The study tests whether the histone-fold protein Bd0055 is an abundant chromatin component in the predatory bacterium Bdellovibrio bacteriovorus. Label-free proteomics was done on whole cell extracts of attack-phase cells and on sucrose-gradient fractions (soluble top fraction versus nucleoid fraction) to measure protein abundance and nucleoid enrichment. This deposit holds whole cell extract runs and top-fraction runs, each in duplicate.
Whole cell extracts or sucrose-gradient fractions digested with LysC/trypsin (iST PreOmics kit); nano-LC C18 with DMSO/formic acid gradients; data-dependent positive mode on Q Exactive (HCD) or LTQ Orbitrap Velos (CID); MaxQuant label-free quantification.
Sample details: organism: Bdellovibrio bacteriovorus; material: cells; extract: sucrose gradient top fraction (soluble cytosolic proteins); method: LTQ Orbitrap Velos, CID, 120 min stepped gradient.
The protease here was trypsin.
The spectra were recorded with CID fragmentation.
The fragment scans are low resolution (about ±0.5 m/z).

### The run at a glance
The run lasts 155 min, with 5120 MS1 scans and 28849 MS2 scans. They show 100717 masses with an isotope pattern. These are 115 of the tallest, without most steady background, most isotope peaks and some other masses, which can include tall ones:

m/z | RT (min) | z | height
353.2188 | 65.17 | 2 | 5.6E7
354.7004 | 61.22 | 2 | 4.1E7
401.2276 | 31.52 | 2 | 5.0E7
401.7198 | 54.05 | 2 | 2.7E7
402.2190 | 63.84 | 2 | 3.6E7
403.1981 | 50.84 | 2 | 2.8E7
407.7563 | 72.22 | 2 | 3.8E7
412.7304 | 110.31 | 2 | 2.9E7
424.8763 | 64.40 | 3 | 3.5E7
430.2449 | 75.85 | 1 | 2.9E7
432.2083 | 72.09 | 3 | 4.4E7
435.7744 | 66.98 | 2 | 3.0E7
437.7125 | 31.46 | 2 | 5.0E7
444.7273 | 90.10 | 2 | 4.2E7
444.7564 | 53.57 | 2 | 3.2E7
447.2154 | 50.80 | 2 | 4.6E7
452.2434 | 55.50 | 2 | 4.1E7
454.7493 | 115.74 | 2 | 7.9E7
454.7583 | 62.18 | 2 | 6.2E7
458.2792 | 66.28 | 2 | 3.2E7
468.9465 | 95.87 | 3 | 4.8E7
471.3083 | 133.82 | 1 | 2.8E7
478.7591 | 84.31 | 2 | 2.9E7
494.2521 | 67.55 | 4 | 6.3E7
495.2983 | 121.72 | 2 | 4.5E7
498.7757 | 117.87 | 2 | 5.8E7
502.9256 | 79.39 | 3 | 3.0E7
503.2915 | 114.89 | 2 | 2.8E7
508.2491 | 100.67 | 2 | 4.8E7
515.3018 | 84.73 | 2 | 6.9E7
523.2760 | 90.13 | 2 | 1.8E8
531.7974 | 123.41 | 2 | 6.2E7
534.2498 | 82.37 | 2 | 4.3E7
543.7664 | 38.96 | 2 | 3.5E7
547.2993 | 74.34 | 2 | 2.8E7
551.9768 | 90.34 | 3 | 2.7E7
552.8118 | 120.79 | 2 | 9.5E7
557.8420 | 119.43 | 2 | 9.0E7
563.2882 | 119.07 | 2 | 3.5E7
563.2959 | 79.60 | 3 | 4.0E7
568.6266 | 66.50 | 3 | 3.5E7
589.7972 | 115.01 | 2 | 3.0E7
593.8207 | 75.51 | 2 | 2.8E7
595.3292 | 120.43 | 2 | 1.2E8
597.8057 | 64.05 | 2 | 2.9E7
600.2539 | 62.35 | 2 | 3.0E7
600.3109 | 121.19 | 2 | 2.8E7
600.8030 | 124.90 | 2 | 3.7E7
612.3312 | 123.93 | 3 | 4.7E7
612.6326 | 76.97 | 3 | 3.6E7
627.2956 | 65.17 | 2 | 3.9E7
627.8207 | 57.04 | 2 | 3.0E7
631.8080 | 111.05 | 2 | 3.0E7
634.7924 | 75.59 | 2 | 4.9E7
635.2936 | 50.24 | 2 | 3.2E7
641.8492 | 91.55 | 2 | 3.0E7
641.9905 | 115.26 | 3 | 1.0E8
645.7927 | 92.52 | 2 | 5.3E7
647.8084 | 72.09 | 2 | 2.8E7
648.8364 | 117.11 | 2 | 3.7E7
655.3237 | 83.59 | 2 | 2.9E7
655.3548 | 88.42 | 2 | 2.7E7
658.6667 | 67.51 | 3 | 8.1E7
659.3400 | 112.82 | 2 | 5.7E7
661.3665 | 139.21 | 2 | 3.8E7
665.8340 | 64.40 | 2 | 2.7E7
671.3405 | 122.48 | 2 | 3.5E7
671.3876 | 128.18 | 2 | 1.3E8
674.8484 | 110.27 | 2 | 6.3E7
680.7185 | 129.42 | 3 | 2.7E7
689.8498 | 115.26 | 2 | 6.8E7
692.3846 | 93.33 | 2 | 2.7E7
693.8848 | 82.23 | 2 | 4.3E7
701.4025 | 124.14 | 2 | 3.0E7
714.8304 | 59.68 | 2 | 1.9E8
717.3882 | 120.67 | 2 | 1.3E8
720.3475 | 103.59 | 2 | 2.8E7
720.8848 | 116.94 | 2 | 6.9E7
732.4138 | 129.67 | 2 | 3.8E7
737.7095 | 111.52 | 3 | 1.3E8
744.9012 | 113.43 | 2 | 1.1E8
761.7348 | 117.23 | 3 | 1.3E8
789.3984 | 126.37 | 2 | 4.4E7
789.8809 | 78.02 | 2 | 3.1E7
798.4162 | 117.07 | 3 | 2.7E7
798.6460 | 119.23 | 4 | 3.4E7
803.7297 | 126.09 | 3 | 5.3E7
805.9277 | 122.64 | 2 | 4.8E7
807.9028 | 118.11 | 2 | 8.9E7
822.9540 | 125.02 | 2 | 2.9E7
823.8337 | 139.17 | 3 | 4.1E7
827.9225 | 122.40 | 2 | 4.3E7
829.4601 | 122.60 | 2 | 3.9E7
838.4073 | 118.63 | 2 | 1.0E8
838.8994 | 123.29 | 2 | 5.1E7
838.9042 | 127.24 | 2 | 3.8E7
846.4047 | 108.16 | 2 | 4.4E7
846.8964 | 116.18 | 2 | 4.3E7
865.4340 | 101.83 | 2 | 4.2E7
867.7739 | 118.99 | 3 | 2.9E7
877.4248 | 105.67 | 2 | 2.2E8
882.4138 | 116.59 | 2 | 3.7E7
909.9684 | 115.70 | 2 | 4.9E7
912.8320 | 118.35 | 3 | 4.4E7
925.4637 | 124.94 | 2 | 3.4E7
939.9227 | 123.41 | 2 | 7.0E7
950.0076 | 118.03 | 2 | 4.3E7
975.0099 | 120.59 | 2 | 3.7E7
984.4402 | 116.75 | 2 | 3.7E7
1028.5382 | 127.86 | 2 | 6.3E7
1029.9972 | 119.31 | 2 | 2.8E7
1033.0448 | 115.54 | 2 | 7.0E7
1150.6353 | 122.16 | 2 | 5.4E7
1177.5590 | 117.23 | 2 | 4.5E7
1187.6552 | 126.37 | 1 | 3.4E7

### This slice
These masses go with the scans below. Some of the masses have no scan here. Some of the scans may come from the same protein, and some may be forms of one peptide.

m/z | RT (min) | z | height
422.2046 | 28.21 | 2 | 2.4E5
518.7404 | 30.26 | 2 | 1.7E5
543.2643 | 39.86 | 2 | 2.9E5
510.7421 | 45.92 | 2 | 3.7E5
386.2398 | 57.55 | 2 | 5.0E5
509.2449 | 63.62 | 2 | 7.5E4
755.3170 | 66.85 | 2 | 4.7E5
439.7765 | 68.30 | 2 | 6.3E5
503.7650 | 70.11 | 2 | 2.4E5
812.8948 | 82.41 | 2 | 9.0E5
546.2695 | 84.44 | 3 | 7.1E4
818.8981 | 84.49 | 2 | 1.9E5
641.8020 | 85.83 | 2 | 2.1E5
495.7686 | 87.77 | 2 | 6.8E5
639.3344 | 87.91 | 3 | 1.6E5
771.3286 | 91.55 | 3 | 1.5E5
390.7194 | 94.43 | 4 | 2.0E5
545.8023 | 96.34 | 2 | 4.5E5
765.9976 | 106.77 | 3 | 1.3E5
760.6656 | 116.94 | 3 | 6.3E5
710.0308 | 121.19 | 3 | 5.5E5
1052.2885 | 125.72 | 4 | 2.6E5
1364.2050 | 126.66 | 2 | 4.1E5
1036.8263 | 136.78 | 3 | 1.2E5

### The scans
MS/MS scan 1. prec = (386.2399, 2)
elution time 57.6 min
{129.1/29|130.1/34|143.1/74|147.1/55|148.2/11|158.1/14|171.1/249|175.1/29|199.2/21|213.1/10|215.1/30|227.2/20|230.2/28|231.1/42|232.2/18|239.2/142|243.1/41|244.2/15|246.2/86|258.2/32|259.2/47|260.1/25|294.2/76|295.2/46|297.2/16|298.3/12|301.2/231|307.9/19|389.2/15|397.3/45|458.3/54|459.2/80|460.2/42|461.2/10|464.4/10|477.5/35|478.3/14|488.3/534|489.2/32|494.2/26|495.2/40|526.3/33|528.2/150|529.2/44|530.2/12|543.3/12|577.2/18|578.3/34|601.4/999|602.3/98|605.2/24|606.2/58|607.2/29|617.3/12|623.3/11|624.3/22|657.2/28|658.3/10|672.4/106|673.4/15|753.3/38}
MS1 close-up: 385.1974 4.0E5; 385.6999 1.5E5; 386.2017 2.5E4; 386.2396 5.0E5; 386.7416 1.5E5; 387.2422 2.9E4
Annotation: 601.4 = y5; 488.3 = y4; 171.1 = b2; 301.2 = y5²⁺; 672.4 = y6; 602.3 = y5 13C; 246.2 = y2; 143.1 = a2; 397.3 = b4; 526.3 = b5; 489.2 = y4 13C; 175.1 = y1; 673.4 = y6 13C
Potential peptides:
- VALIEAR - 99%
From: Glycerol-3-phosphate dehydrogenase (glpD, Q6MR87)

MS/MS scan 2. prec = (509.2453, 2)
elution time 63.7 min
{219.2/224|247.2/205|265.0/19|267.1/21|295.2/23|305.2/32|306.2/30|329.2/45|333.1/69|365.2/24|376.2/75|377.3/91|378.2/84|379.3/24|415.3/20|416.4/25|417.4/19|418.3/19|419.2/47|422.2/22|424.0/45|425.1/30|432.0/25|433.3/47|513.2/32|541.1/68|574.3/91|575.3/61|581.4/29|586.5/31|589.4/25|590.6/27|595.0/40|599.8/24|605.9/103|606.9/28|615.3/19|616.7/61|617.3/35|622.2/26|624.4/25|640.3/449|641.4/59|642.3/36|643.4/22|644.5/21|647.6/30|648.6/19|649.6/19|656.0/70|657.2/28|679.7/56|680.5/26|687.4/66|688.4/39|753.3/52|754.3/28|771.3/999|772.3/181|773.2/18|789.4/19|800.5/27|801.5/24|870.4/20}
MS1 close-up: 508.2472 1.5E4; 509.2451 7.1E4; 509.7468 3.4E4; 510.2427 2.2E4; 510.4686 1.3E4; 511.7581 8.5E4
Annotation: 771.3 = y6; 640.3 = y5; 219.2 = a2; 247.2 = b2; 772.3 = y6 13C; 377.3 = y6-H2O²⁺; 378.2 = b3; 376.2 = y3; 641.4 = y5 13C; 753.3 = y6-H2O; 642.3 = b5; 513.2 = a4; 624.4 = b5-H2O; 379.3 = b3 13C
Potential peptides:
- FVMYTSNR - 99%
From: Tol-Pal system protein TolB (tolB, Q6MRB2)

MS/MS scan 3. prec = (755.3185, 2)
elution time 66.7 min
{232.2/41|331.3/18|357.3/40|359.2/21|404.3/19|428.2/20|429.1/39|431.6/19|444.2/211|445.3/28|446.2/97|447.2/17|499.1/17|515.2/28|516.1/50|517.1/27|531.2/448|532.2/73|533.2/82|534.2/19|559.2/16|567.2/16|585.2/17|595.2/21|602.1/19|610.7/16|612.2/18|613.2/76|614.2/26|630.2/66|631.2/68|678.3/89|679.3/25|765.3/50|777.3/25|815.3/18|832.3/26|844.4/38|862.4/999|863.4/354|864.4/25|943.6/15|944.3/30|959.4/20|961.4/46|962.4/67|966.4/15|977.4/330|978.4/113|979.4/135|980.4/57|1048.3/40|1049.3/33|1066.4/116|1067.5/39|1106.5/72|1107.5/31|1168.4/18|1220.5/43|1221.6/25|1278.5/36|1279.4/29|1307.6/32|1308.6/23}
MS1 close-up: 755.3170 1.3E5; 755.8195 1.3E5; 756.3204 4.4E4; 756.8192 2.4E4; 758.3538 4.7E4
Annotation: 862.4 = y8; 531.2 = y5; 863.4 = y8 13C; 977.4 = y9; 444.2 = y4; 979.4 = b9; 1066.4 = b10; 978.4 = y9 13C; 678.3 = y6; 533.2 = b5; 532.2 = y5 13C; 1106.5 = y10; 631.2 = b6-NH3; 962.4 = b9-NH3; 630.2 = b6-H2O; 980.4 = b9 13C; 765.3 = y7; 516.1 = b5-NH3; 961.4 = b9-H2O; 1220.5 = y11; 232.2 = y2; 1067.5 = b10 13C; 844.4 = y8-H2O; 1278.5 = b12; 1307.6 = y12; 1107.5 = y10 13C; 1279.4 = b12 13C; 445.3 = y4 13C; 515.2 = b5-H2O; 832.3 = b8; 679.3 = y6 13C; 1221.6 = y11 13C; 1308.6 = y12 13C; 959.4 = y9-H2O; 534.2 = b5 13C; 815.3 = b8-NH3
Potential peptides:
- MASNEDPSFSPDGR - 99%
From: Tol-Pal system protein TolB (tolB, Q6MRB2)

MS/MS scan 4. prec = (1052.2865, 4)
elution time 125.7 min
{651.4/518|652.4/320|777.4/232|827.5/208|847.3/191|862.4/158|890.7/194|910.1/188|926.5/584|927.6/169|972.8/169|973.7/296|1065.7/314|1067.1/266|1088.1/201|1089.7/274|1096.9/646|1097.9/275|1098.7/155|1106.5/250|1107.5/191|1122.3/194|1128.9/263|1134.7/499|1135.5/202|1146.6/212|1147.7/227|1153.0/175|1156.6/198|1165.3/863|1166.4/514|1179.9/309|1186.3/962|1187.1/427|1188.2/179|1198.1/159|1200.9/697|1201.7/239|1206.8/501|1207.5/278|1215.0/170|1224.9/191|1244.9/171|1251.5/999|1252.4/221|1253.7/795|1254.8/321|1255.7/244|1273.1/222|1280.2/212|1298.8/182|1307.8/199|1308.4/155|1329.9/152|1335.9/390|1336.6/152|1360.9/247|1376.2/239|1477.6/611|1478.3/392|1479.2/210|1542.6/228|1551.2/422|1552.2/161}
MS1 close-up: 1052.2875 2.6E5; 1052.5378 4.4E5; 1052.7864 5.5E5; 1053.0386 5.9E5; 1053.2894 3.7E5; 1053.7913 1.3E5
Annotation: 1251.5 = y25²⁺; 1186.3 = b33³⁺; 1165.3 = y23²⁺; 1253.7 = b10; 1200.9 = y24²⁺; 1096.9 = y22²⁺; 1477.6 = y30²⁺; 651.4 = y7; 1134.7 = y33³⁺; 1551.2 = y31²⁺; 1254.8 = b10 13C; 1065.7 = b19²⁺; 1106.5 = b9; 777.4 = y23³⁺; 1146.6 = y12; 1307.8 = y26²⁺; 890.7 = y18²⁺; 1122.3 = b20²⁺; 1107.5 = b9 13C
Potential peptides:
- YLLSITDHYFPGANLTAHDIIASYAGVRPLVADGSSSEGK - 99%
From: Glycerol-3-phosphate dehydrogenase (glpD, Q6MR87)

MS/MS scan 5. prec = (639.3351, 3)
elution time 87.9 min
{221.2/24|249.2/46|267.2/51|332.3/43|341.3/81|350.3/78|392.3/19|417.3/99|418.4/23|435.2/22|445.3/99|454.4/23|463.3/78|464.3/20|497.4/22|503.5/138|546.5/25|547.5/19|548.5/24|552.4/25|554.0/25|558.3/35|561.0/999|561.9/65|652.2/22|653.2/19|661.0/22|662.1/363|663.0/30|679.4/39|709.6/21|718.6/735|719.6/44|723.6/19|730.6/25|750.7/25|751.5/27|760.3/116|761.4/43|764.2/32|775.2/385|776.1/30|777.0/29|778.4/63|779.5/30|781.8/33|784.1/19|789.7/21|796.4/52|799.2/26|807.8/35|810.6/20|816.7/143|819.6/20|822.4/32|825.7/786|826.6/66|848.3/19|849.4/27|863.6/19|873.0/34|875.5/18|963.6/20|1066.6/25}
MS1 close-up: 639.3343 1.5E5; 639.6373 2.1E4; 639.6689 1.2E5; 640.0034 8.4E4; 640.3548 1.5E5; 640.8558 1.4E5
Annotation: 561.0 = y11²⁺; 825.7 = y16²⁺; 718.6 = y14²⁺; 775.2 = y15²⁺; 662.1 = y13²⁺; 816.7 = y16-H2O²⁺; 503.5 = y10²⁺; 341.3 = b6²⁺; 350.3 = b3-H2O; 463.3 = b4-H2O; 778.4 = b7-H2O; 796.4 = b7; 267.2 = b2; 249.2 = b2-H2O; 332.3 = y4; 679.4 = y7; 779.5 = b7-H2O 13C; 849.4 = y9; 464.3 = b4-H2O 13C
Potential peptides:
- EHTILSDDRGITFVAGGK - 99%
From: Glycerol-3-phosphate dehydrogenase (glpD, Q6MR87)

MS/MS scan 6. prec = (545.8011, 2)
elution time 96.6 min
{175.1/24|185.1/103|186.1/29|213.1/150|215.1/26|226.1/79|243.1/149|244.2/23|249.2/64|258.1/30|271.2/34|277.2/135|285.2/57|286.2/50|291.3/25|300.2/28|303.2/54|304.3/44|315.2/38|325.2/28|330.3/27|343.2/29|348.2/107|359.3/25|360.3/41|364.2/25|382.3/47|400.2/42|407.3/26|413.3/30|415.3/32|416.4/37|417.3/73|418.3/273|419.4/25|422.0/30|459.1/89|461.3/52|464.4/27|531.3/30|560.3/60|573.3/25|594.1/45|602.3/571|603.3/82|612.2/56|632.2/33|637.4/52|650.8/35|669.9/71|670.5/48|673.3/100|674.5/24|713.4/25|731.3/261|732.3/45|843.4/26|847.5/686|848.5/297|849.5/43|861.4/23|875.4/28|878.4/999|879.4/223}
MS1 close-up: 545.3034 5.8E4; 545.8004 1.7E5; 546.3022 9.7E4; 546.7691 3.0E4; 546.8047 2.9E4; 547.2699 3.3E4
Annotation: 878.4 = y7; 602.3 = y5; 418.3 = y3; 731.3 = y6; 879.4 = y7 13C; 213.1 = b2; 185.1 = a2; 673.3 = b6; 603.3 = y5 13C; 560.3 = b5; 461.3 = a4; 732.3 = y6 13C; 400.2 = y3-H2O; 360.3 = b3; 531.3 = y4; 713.4 = y6-H2O; 419.4 = y3 13C; 175.1 = y1; 674.5 = b6 13C; 861.4 = y7-NH3
Potential peptides:
- LVFEALNER - 99%
From: Glycerol-3-phosphate dehydrogenase (glpD, Q6MR87)

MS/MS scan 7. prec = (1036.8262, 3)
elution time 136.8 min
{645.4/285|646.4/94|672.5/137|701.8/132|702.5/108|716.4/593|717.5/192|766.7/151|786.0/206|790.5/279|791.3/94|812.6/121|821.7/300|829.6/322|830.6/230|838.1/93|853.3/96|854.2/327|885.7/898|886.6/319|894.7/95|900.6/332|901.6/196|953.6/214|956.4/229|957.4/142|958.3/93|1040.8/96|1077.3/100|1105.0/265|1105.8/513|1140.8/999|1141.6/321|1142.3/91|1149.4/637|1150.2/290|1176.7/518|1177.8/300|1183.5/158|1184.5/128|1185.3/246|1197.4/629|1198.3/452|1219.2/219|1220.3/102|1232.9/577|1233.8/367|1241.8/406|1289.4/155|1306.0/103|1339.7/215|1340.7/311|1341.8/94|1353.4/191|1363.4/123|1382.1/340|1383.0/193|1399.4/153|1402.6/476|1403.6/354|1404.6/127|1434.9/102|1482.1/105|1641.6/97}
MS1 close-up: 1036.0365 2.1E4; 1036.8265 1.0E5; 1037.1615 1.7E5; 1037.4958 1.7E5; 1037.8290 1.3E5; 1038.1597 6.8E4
Annotation: -
Potential peptides: none found

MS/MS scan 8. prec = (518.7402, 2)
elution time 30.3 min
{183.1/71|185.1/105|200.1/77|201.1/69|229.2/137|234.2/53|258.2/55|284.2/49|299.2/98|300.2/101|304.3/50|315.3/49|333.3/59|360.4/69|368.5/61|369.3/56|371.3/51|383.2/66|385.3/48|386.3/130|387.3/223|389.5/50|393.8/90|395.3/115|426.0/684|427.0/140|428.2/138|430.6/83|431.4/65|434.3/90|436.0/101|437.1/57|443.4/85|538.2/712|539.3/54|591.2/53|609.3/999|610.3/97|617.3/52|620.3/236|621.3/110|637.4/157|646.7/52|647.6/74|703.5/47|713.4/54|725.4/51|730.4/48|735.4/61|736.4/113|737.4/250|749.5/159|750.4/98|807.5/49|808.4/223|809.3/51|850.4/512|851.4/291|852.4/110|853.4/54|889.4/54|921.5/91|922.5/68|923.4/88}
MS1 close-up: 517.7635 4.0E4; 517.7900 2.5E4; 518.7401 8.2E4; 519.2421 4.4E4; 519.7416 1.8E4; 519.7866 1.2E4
Annotation: 609.3 = y5; 538.2 = y4; 737.4 = y6; 808.4 = y7; 229.2 = b2; 300.2 = b3; 610.3 = y5 13C; 434.3 = y3-NH3; 923.4 = y8; 539.3 = y4 13C; 591.2 = y5-H2O; 809.3 = y7 13C; 304.3 = y2
Potential peptides:
- LDAQASM[Oxidation]ER - 99%
From: Glycerol-3-phosphate dehydrogenase (glpD, Q6MR87)

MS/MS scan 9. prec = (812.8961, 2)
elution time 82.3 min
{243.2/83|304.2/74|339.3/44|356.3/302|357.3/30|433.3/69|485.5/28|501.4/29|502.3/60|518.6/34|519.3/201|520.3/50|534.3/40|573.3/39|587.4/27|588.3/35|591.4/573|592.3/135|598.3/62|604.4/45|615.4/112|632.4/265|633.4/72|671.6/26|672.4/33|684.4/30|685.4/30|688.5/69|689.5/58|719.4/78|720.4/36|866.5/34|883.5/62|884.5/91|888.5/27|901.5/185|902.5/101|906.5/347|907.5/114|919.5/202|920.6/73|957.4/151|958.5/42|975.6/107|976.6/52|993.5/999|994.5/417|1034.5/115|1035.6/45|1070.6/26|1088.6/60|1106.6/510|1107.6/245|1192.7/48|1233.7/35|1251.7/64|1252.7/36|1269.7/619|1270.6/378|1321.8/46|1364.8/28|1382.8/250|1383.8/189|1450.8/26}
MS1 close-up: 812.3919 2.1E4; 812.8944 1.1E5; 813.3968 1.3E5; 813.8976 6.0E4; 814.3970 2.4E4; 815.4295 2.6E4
Annotation: 993.5 = y9; 1269.7 = y11; 591.4 = y5; 1106.6 = y10; 994.5 = y9 13C; 1270.6 = y11 13C; 906.5 = y8; 356.3 = b3; 632.4 = b5; 1382.8 = y12; 1107.6 = y10 13C; 919.5 = b8; 519.3 = b4; 1383.8 = y12 13C; 901.5 = b8-H2O; 592.3 = y5 13C; 1034.5 = b9; 907.5 = y8 13C; 615.4 = b5-NH3; 975.6 = y9-H2O; 243.2 = b2; 719.4 = b6; 304.2 = y2; 920.6 = b8 13C; 633.4 = b5 13C; 433.3 = y3; 1251.7 = y11-H2O; 1088.6 = y10-H2O; 502.3 = b4-NH3; 520.3 = b4 13C; 1192.7 = b11; 1321.8 = b12; 604.4 = a5; 1035.6 = b9 13C; 339.3 = b3-NH3; 534.3 = y4; 573.3 = y5-H2O; 720.4 = b6 13C; 357.3 = b3 13C; 501.4 = b4-H2O; 1364.8 = y12-H2O; 888.5 = y8-H2O; 1450.8 = b13
Potential peptides:
- NQIYISTVDGTEER - 99%
From: Tol-Pal system protein TolB (tolB, Q6MRB2)

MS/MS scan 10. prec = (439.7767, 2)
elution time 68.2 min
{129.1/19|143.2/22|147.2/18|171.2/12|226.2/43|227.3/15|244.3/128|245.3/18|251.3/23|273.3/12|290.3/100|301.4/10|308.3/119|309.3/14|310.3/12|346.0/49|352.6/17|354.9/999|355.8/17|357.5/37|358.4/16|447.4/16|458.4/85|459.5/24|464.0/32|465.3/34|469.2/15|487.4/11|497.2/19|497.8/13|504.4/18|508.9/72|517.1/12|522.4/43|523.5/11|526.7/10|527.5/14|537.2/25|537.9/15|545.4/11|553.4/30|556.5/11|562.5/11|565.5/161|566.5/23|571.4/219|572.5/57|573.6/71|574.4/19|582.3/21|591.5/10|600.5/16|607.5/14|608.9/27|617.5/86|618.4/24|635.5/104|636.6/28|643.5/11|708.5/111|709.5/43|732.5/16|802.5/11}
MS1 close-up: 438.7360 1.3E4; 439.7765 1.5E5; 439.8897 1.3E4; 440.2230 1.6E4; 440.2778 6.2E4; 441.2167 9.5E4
Annotation: 354.9 = y6²⁺; 571.4 = y5; 244.3 = y2; 308.3 = b3; 708.5 = y6; 635.5 = b6; 290.3 = b3-H2O; 617.5 = b6-H2O; 458.4 = y4; 572.5 = y5 13C; 709.5 = y6 13C; 226.2 = y2-H2O; 522.4 = b5; 553.4 = y5-H2O; 636.6 = b6 13C; 459.5 = y4 13C; 618.4 = b6-H2O 13C; 143.2 = a2; 523.5 = b5 13C
Potential peptides:
- GIHLTLPK - 99%
From: Glycerol-3-phosphate dehydrogenase (glpD, Q6MR87)

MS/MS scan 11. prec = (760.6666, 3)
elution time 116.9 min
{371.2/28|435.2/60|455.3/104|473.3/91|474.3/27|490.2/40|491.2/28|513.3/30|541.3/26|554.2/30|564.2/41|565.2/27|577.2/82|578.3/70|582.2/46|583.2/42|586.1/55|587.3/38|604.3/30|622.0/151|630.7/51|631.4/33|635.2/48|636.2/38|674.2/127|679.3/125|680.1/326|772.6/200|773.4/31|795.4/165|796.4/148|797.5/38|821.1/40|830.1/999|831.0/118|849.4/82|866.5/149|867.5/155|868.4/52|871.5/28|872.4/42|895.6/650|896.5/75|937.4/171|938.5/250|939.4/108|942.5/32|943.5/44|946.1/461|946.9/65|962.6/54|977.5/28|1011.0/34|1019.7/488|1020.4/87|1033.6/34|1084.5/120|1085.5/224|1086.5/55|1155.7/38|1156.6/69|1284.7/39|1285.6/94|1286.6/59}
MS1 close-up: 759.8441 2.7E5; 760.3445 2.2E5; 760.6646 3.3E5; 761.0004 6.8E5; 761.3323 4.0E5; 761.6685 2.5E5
Annotation: 830.1 = y14²⁺; 895.6 = y15²⁺; 1019.7 = y17²⁺; 946.1 = y16²⁺; 680.1 = y17³⁺; 772.6 = y13²⁺; 622.0 = y11²⁺; 679.3 = y12²⁺; 473.3 = b4-H2O; 1020.4 = b8-H2O; 604.3 = b5-H2O; 513.3 = y4; 474.3 = b4-H2O 13C
Potential peptides:
- EIFTMDWDGANMEQVSNHR - 90%
From: Tol-Pal system protein TolB (tolB, Q6MRB2)

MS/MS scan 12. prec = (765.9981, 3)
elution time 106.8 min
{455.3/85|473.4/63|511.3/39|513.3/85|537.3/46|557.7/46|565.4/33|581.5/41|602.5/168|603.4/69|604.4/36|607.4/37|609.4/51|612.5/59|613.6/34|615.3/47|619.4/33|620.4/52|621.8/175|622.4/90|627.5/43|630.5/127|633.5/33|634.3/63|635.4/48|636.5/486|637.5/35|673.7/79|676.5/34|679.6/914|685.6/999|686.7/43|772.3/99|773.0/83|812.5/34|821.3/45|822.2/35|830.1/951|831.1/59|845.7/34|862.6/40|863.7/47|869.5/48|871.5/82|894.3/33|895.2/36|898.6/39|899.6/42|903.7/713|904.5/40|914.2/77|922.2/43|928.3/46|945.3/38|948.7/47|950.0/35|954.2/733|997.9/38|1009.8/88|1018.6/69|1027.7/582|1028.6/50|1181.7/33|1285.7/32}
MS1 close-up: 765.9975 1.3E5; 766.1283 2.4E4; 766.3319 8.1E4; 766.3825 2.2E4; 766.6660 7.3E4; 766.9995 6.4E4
Compared with scan 11, this peptide measures about 15.99 Da heavier. Recurring here: scan 11's y4, y11²⁺, y12²⁺, y13²⁺ and y14²⁺. Moved by the same mass, divided by the ion's charge: scan 11's y15²⁺ to 903.7, y16²⁺ to 954.2, y17²⁺ to 1027.7, y17³⁺ to 685.6.
Annotation: 685.6 = y17³⁺; 830.1 = y14²⁺; 679.6 = y12²⁺; 954.2 = y16²⁺; 903.7 = y15²⁺; 1027.7 = y17²⁺; 636.5 = y16³⁺; 621.8 = y11²⁺; 630.5 = y16-H2O³⁺; 772.3 = y13²⁺; 513.3 = y4; 869.5 = y7
Potential peptides:
- EIFTM[Oxidation]DWDGANMEQVSNHR - 99%
From: Tol-Pal system protein TolB (tolB, Q6MRB2)

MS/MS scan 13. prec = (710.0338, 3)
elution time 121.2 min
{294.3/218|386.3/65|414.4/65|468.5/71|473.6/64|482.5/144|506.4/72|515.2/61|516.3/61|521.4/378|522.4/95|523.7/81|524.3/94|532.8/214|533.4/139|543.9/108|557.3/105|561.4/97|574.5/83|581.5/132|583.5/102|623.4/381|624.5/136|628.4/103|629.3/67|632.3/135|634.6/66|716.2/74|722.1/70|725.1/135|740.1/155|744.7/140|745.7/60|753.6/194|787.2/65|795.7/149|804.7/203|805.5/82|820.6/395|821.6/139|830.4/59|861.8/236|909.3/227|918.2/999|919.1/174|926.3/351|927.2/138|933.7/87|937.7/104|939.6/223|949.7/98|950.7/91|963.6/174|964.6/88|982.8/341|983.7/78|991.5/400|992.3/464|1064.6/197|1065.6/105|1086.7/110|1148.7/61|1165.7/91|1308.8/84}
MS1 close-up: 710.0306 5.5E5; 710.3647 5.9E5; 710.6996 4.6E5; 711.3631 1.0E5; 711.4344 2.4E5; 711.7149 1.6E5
Annotation: 918.2 = b17²⁺; 991.5 = b18²⁺; 820.6 = y7; 623.4 = b6; 521.4 = y4; 982.8 = b18-H2O²⁺; 861.8 = b16²⁺; 909.3 = b17-H2O²⁺; 294.3 = y2; 532.8 = y9²⁺ or b10²⁺; 804.7 = b15²⁺; 1064.6 = y9 or b10; 753.6 = y13²⁺; 963.6 = b9; 740.1 = b14²⁺; 482.5 = b9²⁺; 821.6 = y7 13C; 624.5 = b6 13C; 725.1 = y12²⁺; 581.5 = b11-H2O²⁺; 937.7 = y17-H2O²⁺; 583.5 = y10²⁺; 949.7 = y8; 522.4 = y4 13C; 524.3 = b5; 1165.7 = y10; 964.6 = b9 13C; 1308.8 = b12; 574.5 = y10-H2O²⁺; 716.2 = y12-H2O²⁺; 506.4 = b5-H2O; 1148.7 = y10-NH3
Potential peptides:
- HVISSVGPWTDELGENIFK - 99%
From: Glycerol-3-phosphate dehydrogenase (glpD, Q6MR87)

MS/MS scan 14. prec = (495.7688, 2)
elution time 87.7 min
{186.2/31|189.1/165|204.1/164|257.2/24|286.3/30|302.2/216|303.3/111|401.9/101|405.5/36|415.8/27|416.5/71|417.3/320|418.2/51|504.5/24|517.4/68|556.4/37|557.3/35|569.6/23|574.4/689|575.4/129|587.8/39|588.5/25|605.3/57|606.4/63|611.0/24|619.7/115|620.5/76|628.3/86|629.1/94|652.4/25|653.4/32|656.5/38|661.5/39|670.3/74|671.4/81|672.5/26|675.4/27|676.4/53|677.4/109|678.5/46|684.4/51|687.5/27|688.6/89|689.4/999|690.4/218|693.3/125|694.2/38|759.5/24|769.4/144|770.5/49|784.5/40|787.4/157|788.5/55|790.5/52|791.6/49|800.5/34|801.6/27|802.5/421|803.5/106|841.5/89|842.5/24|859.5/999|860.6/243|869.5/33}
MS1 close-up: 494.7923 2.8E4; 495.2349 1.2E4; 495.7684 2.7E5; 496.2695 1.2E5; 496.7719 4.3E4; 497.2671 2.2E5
Annotation: 859.5 = y9; 689.4 = y7; 574.4 = y6; 802.5 = y8; 417.3 = b4; 860.6 = y9 13C; 690.4 = y7 13C; 302.2 = b3; 189.1 = b2; 204.1 = y2; 787.4 = b8; 769.4 = b8-H2O; 303.3 = y3; 803.5 = y8 13C; 401.9 = y8²⁺; 841.5 = y9-H2O; 671.4 = y7-H2O; 670.3 = b7-H2O; 416.5 = y4; 517.4 = y5; 788.5 = b8 13C; 418.2 = b4 13C; 770.5 = b8-H2O 13C; 784.5 = y8-H2O; 556.4 = y6-H2O; 186.2 = y2-H2O; 286.3 = y3-NH3
Potential peptides:
- MGLDGTLVGK - 99%
From: Tol-Pal system protein TolB (tolB, Q6MRB2)

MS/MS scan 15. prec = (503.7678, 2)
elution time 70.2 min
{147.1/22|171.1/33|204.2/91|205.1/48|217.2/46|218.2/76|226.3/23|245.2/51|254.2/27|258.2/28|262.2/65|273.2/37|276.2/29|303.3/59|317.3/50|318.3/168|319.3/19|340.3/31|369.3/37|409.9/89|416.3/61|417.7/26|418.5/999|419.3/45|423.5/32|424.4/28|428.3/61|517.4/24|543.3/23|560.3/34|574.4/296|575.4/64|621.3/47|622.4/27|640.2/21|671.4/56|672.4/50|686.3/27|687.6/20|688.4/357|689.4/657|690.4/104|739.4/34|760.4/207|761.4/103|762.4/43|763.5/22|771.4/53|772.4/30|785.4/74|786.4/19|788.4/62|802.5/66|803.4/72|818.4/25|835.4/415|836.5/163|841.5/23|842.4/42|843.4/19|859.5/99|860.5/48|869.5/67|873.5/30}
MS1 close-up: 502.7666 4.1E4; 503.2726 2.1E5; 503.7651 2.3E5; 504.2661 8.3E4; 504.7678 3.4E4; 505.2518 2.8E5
Compared with scan 14, this peptide measures about 16.00 Da heavier. Recurring here: that scan's y2, y3, y4, y5, y6, y7, y8 and y9. Moved by the same mass: that scan's b2 to 205.1, b3 to 318.3, b8 to 803.4.
Annotation: 689.4 = y7; 574.4 = y6; 318.3 = b3; 690.4 = y7 13C; 859.5 = y9; 204.2 = y2; 803.4 = b8; 802.5 = y8; 575.4 = y6 13C; 416.3 = y4; 303.3 = y3; 671.4 = y7-H2O; 860.5 = b9; 205.1 = b2; 686.3 = b7-H2O; 517.4 = y5; 841.5 = y9-H2O; 147.1 = y1
Potential peptides:
- M[Oxidation]GLDGTLVGK - 99%
From: Tol-Pal system protein TolB (tolB, Q6MRB2)

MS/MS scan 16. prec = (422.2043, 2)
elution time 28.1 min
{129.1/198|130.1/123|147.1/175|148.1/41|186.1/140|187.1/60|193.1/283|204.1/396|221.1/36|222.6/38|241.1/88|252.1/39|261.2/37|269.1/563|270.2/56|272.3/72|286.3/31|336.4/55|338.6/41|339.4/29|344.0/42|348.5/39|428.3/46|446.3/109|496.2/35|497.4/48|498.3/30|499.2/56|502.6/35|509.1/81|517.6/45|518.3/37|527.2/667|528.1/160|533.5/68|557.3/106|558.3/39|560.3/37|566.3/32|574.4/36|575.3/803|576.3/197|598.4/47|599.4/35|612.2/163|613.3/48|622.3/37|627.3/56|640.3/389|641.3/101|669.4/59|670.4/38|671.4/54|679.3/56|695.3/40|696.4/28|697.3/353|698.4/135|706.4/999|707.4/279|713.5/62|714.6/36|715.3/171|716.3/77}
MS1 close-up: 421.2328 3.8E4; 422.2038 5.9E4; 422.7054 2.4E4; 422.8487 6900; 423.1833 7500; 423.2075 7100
Annotation: 706.4 = y6; 575.3 = y5; 527.2 = b4; 269.1 = b2; 204.1 = y2; 640.3 = b5; 697.3 = b6; 707.4 = y6 13C; 129.1 = y1-H2O; 576.3 = y5 13C; 147.1 = y1; 612.2 = a5; 528.1 = b4 13C; 186.1 = y2-H2O; 698.4 = b6 13C; 446.3 = y4; 557.3 = y5-H2O; 641.3 = b5 13C; 241.1 = a2; 509.1 = b4-H2O; 499.2 = a4; 679.3 = b6-H2O; 428.3 = y4-H2O; 622.3 = b5-H2O
Potential peptides:
- HMEEIGK - 99%
From: Glycerol-3-phosphate dehydrogenase (glpD, Q6MR87)

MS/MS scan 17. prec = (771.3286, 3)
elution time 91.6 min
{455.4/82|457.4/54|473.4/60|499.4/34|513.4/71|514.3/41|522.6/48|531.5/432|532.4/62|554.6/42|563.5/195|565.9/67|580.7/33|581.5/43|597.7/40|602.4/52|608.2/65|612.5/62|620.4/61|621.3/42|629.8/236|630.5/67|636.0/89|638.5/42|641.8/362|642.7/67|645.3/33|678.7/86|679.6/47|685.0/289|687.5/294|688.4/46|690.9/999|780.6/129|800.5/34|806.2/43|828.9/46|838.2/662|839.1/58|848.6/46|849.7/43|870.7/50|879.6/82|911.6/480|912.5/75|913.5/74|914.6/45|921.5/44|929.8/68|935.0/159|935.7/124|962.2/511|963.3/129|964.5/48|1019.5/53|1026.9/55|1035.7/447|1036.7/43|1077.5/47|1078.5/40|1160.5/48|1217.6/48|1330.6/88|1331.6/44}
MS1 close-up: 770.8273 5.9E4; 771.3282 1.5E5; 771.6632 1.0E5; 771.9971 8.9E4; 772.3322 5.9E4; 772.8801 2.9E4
Compared with scan 12, this peptide measures about 15.99 Da heavier. Shared peaks include scan 12's y4. Shifted by that mass, divided by the ion's charge: scan 12's y11²⁺ to 629.8, y12²⁺ to 687.5, y13²⁺ to 780.6, y14²⁺ to 838.2, y15²⁺ to 911.6.
Annotation: 690.9 = y17³⁺; 838.2 = y14²⁺; 962.2 = y16²⁺; 911.6 = y15²⁺; 1035.7 = y17²⁺; 641.8 = y16³⁺; 687.5 = y12²⁺; 685.0 = y17-H2O³⁺ or y17-NH3³⁺; 629.8 = y11²⁺; 935.0 = b16-H2O²⁺; 780.6 = y13²⁺; 636.0 = y16-H2O³⁺ or y16-NH3³⁺; 678.7 = y12-H2O²⁺ or y12-NH3²⁺; 513.4 = y4; 565.9 = y9²⁺; 921.5 = b7-H2O; 638.5 = b5
Potential peptides:
- EIFTM[Oxidation]DWDGANM[Oxidation]EQVSNHR - 99%
From: Tol-Pal system protein TolB (tolB, Q6MRB2)

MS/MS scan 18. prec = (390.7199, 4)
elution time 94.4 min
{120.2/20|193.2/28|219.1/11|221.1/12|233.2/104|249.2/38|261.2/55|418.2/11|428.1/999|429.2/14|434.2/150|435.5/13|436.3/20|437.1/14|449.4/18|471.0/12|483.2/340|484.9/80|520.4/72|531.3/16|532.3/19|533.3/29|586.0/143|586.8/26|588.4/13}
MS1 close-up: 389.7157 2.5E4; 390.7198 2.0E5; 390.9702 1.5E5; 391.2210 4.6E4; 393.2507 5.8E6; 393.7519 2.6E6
Annotation: 428.1 = y11-H2O³⁺ or y7-NH3²⁺; 483.2 = y12³⁺; 434.2 = y11³⁺; 586.0 = y10²⁺; 233.2 = a2; 484.9 = y8²⁺; 261.2 = b2; 193.2 = y3²⁺; 120.2 = imm. F
Potential peptides:
- LFEMAPHLVHPLR - 99%
From: Glycerol-3-phosphate dehydrogenase (glpD, Q6MR87)

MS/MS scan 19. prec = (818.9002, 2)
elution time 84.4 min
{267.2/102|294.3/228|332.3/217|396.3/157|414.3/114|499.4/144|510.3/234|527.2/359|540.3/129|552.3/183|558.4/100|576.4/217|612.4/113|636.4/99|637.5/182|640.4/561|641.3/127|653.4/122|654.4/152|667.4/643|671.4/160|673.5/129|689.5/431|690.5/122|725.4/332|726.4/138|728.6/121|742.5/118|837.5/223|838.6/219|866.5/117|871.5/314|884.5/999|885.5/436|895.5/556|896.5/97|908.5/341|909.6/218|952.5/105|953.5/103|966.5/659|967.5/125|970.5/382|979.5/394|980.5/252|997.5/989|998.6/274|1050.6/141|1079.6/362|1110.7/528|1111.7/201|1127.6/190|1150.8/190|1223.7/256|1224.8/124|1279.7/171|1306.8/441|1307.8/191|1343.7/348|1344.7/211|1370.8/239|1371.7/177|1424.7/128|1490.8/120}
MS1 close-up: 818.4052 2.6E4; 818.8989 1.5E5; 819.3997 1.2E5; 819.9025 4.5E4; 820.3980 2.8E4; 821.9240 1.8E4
Annotation: 884.5 = y8; 997.5 = y9; 640.4 = b5; 1110.7 = y10; 885.5 = y8 13C; 527.2 = b4; 1343.7 = b12; 725.4 = a6; 998.6 = y9 13C; 1223.7 = y11; 1370.8 = y12; 510.3 = y4; 294.3 = y2; 1344.7 = b12 13C; 1111.7 = y10 13C; 1127.6 = b10; 1371.7 = y12 13C; 396.3 = b3-H2O; 499.4 = y9²⁺ or a4; 726.4 = y6; 641.3 = b5 13C; 1224.8 = y11 13C; 1490.8 = b13; 866.5 = y8-H2O; 414.3 = b3 or y7²⁺; 612.4 = a5 or y11²⁺; 267.2 = b2
Potential peptides:
- HEM[Oxidation]IIIGTTDTDFK - 99%
From: Glycerol-3-phosphate dehydrogenase (glpD, Q6MR87)

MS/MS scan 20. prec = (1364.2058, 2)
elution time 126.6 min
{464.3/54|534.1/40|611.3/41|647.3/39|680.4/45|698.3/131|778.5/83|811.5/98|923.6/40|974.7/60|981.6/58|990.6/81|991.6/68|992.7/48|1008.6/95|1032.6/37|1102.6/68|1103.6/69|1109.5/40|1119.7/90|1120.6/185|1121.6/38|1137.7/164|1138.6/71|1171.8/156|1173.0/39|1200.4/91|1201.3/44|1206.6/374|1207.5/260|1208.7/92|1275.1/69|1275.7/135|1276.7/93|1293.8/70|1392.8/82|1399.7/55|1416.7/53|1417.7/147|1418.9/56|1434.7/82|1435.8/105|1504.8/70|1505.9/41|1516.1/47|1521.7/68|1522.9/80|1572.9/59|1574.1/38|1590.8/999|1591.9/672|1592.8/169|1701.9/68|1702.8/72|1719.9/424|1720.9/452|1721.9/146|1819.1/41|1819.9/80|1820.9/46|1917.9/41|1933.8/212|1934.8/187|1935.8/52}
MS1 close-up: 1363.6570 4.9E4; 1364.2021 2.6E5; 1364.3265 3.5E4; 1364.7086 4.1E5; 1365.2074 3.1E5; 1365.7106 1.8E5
Annotation: 1590.8 = y15; 1591.9 = y15 13C; 1720.9 = y16 13C; 1719.9 = y16; 1206.6 = y11; 1207.5 = y11 13C; 1120.6 = b12-NH3; 1137.7 = b12; 1171.8 = y23²⁺; 1417.7 = b15-NH3; 1275.7 = y12-H2O; 698.3 = y6; 811.5 = y7; 1008.6 = b11; 1200.4 = y24²⁺; 1119.7 = b12-H2O; 778.5 = b9-NH3; 1392.8 = y13; 1434.7 = b15; 990.6 = b11-H2O; 1522.9 = b16 13C; 1138.6 = b12 13C; 1293.8 = y12; 1504.8 = b16-NH3; 1701.9 = y16-H2O; 1521.7 = b16; 1572.9 = y15-H2O; 981.6 = y9; 464.3 = y4; 1416.7 = b15-H2O; 680.4 = y6-H2O; 1819.1 = y17; 1505.9 = b16-NH3 13C; 1121.6 = b12-NH3 13C
Potential peptides:
- ITNGPAGALNVEPTVSPQGLLSFSSDR - 99%
From: Tol-Pal system protein TolB (tolB, Q6MRB2)

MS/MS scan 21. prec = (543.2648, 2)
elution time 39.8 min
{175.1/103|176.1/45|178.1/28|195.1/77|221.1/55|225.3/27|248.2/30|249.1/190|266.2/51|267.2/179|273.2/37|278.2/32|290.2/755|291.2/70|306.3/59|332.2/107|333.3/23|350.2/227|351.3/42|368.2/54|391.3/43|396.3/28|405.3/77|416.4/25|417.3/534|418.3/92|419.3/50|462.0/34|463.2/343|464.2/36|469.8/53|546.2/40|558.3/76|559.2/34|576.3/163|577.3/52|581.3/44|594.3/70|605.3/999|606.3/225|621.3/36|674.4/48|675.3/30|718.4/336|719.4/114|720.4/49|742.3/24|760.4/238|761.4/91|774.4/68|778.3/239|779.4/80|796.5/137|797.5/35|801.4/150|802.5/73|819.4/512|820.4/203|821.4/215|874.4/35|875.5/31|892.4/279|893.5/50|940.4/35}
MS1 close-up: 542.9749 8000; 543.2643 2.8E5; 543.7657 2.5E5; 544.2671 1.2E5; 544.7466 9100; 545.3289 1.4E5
Annotation: 605.3 = y5; 290.2 = y2; 819.4 = y7; 463.2 = b4-H2O; 718.4 = y6; 778.3 = b7-H2O; 350.2 = b3-H2O; 606.3 = y5 13C; 820.4 = y7 13C; 249.1 = b2-H2O; 267.2 = b2; 576.3 = b5-H2O; 801.4 = y7-H2O; 796.5 = b7; 719.4 = y6 13C; 175.1 = y1; 779.4 = b7-H2O 13C; 405.3 = y3; 802.5 = y7-H2O 13C; 594.3 = b5; 368.2 = b3; 577.3 = b5-H2O 13C; 351.3 = b3-H2O 13C; 273.2 = y2-NH3; 464.2 = b4-H2O 13C; 797.5 = b7 13C
Potential peptides:
- EHTILSDDR - 99%
From: Glycerol-3-phosphate dehydrogenase (glpD, Q6MR87)

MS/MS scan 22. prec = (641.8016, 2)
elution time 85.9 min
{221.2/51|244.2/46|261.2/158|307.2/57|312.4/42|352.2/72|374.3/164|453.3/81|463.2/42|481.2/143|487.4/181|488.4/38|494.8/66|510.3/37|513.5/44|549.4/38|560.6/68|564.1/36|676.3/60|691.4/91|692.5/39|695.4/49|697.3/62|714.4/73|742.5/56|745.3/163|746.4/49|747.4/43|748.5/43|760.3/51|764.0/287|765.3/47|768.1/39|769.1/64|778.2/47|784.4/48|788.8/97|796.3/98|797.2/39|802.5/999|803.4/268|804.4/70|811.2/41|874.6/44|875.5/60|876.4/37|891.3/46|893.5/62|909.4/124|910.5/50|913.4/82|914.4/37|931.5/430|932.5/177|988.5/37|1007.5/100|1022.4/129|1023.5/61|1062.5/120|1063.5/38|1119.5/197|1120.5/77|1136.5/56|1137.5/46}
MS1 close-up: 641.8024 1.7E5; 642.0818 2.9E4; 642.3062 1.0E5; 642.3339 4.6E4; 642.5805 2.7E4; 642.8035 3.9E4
Annotation: 802.5 = y7; 931.5 = y8; 803.4 = y7 13C; 1119.5 = y10 or b10-NH3; 487.4 = y4; 932.5 = y8 13C; 374.3 = y3; 745.3 = y6; 261.2 = y2; 481.2 = b4; 1022.4 = b9; 909.4 = b8; 1062.5 = y9; 796.3 = b7; 913.4 = y8-H2O; 453.3 = a4; 352.2 = b3; 1023.5 = b9 13C; 1136.5 = b10; 221.2 = b2; 910.5 = b8 13C; 746.4 = y6 13C; 784.4 = y7-H2O; 1137.5 = b10 13C; 891.3 = b8-H2O; 244.2 = y2-NH3; 463.2 = b4-H2O; 797.2 = b7 13C; 1063.5 = y9 13C; 488.4 = y4 13C
Potential peptides:
- YGMEGEEILNK - 99%
From: Glycerol-3-phosphate dehydrogenase (glpD, Q6MR87)

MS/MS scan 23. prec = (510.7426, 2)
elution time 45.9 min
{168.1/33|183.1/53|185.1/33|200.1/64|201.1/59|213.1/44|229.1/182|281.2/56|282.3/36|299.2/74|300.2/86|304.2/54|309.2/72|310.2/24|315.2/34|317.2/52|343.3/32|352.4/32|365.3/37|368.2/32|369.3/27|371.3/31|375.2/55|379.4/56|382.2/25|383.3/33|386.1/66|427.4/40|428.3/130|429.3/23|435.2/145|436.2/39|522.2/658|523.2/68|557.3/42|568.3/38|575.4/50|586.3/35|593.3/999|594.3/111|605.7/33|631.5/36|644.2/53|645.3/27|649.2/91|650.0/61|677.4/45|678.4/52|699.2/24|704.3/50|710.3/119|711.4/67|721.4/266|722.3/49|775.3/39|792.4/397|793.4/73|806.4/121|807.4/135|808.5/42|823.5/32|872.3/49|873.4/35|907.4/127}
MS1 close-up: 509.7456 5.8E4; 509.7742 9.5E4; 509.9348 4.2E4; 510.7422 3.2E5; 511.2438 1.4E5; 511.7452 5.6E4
Against scan 8, this peptide measures about 16.00 Da lighter. Recurring here: that scan's b2, b3 and y2. Moved by the same mass: scan 8's y4 to 522.2, y5 to 593.3, y6 to 721.4, y7 to 792.4, y8 to 907.4.
Annotation: 593.3 = y5; 522.2 = y4; 792.4 = y7; 721.4 = y6; 229.1 = b2; 435.2 = y3; 428.3 = b4; 907.4 = y8; 594.3 = y5 13C; 300.2 = b3; 793.4 = y7 13C; 523.2 = y4 13C; 304.2 = y2; 575.4 = y5-H2O; 704.3 = y6-NH3; 722.3 = y6 13C; 436.2 = y3 13C; 775.3 = y7-NH3; 568.3 = b6-H2O; 586.3 = b6; 429.3 = b4 13C
Potential peptides:
- LDAQASMER - 99%
From: Glycerol-3-phosphate dehydrogenase (glpD, Q6MR87)

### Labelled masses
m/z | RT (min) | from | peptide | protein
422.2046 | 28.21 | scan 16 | HMEEIGK | glpD
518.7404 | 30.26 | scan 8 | LDAQASM[Oxidation]ER | glpD
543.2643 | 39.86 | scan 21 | EHTILSDDR | glpD
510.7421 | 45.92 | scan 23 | LDAQASMER | glpD
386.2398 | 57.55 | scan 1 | VALIEAR | glpD
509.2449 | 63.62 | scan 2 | FVMYTSNR | tolB
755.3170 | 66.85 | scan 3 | MASNEDPSFSPDGR | tolB
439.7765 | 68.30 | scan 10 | GIHLTLPK | glpD
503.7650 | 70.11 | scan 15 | M[Oxidation]GLDGTLVGK | tolB
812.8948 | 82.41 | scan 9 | NQIYISTVDGTEER | tolB
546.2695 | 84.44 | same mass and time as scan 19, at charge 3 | HEM[Oxidation]IIIGTTDTDFK | glpD
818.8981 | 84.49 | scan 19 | HEM[Oxidation]IIIGTTDTDFK | glpD
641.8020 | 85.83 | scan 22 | YGMEGEEILNK | glpD
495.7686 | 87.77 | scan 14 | MGLDGTLVGK | tolB
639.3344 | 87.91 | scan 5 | EHTILSDDRGITFVAGGK | glpD
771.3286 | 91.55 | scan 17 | EIFTM[Oxidation]DWDGANM[Oxidation]EQVSNHR | tolB
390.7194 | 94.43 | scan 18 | LFEMAPHLVHPLR | glpD
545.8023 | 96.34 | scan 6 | LVFEALNER | glpD
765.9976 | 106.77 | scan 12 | EIFTM[Oxidation]DWDGANMEQVSNHR | tolB
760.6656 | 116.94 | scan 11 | EIFTMDWDGANMEQVSNHR | tolB
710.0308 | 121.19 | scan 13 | HVISSVGPWTDELGENIFK | glpD
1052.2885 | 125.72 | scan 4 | YLLSITDHYFPGANLTAHDIIASYAGVRPLVADGSSSEGK | glpD
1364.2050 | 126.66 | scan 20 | ITNGPAGALNVEPTVSPQGLLSFSSDR | tolB
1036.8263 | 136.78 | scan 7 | not assigned | -

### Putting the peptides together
- Scans 1, 4, 5, 6, 8, 10, 13, 16, 18, 19, 21, 22 and 23: 12 peptides of Glycerol-3-phosphate dehydrogenase (glpD, Q6MR87). These scans cover residues 46-52, 80-88, 91-103, 141-149, 226-244, 255-262, 288-301, 316-355, 359-376, 449-459 and 504-510 of its 544 residues.
- Scans 2, 3, 9, 11, 12, 14, 15, 17 and 20: 6 peptides of Tol-Pal system protein TolB (tolB, Q6MRB2). These scans cover residues 197-215, 295-331, 404-425 and 429-442 of its 461 residues.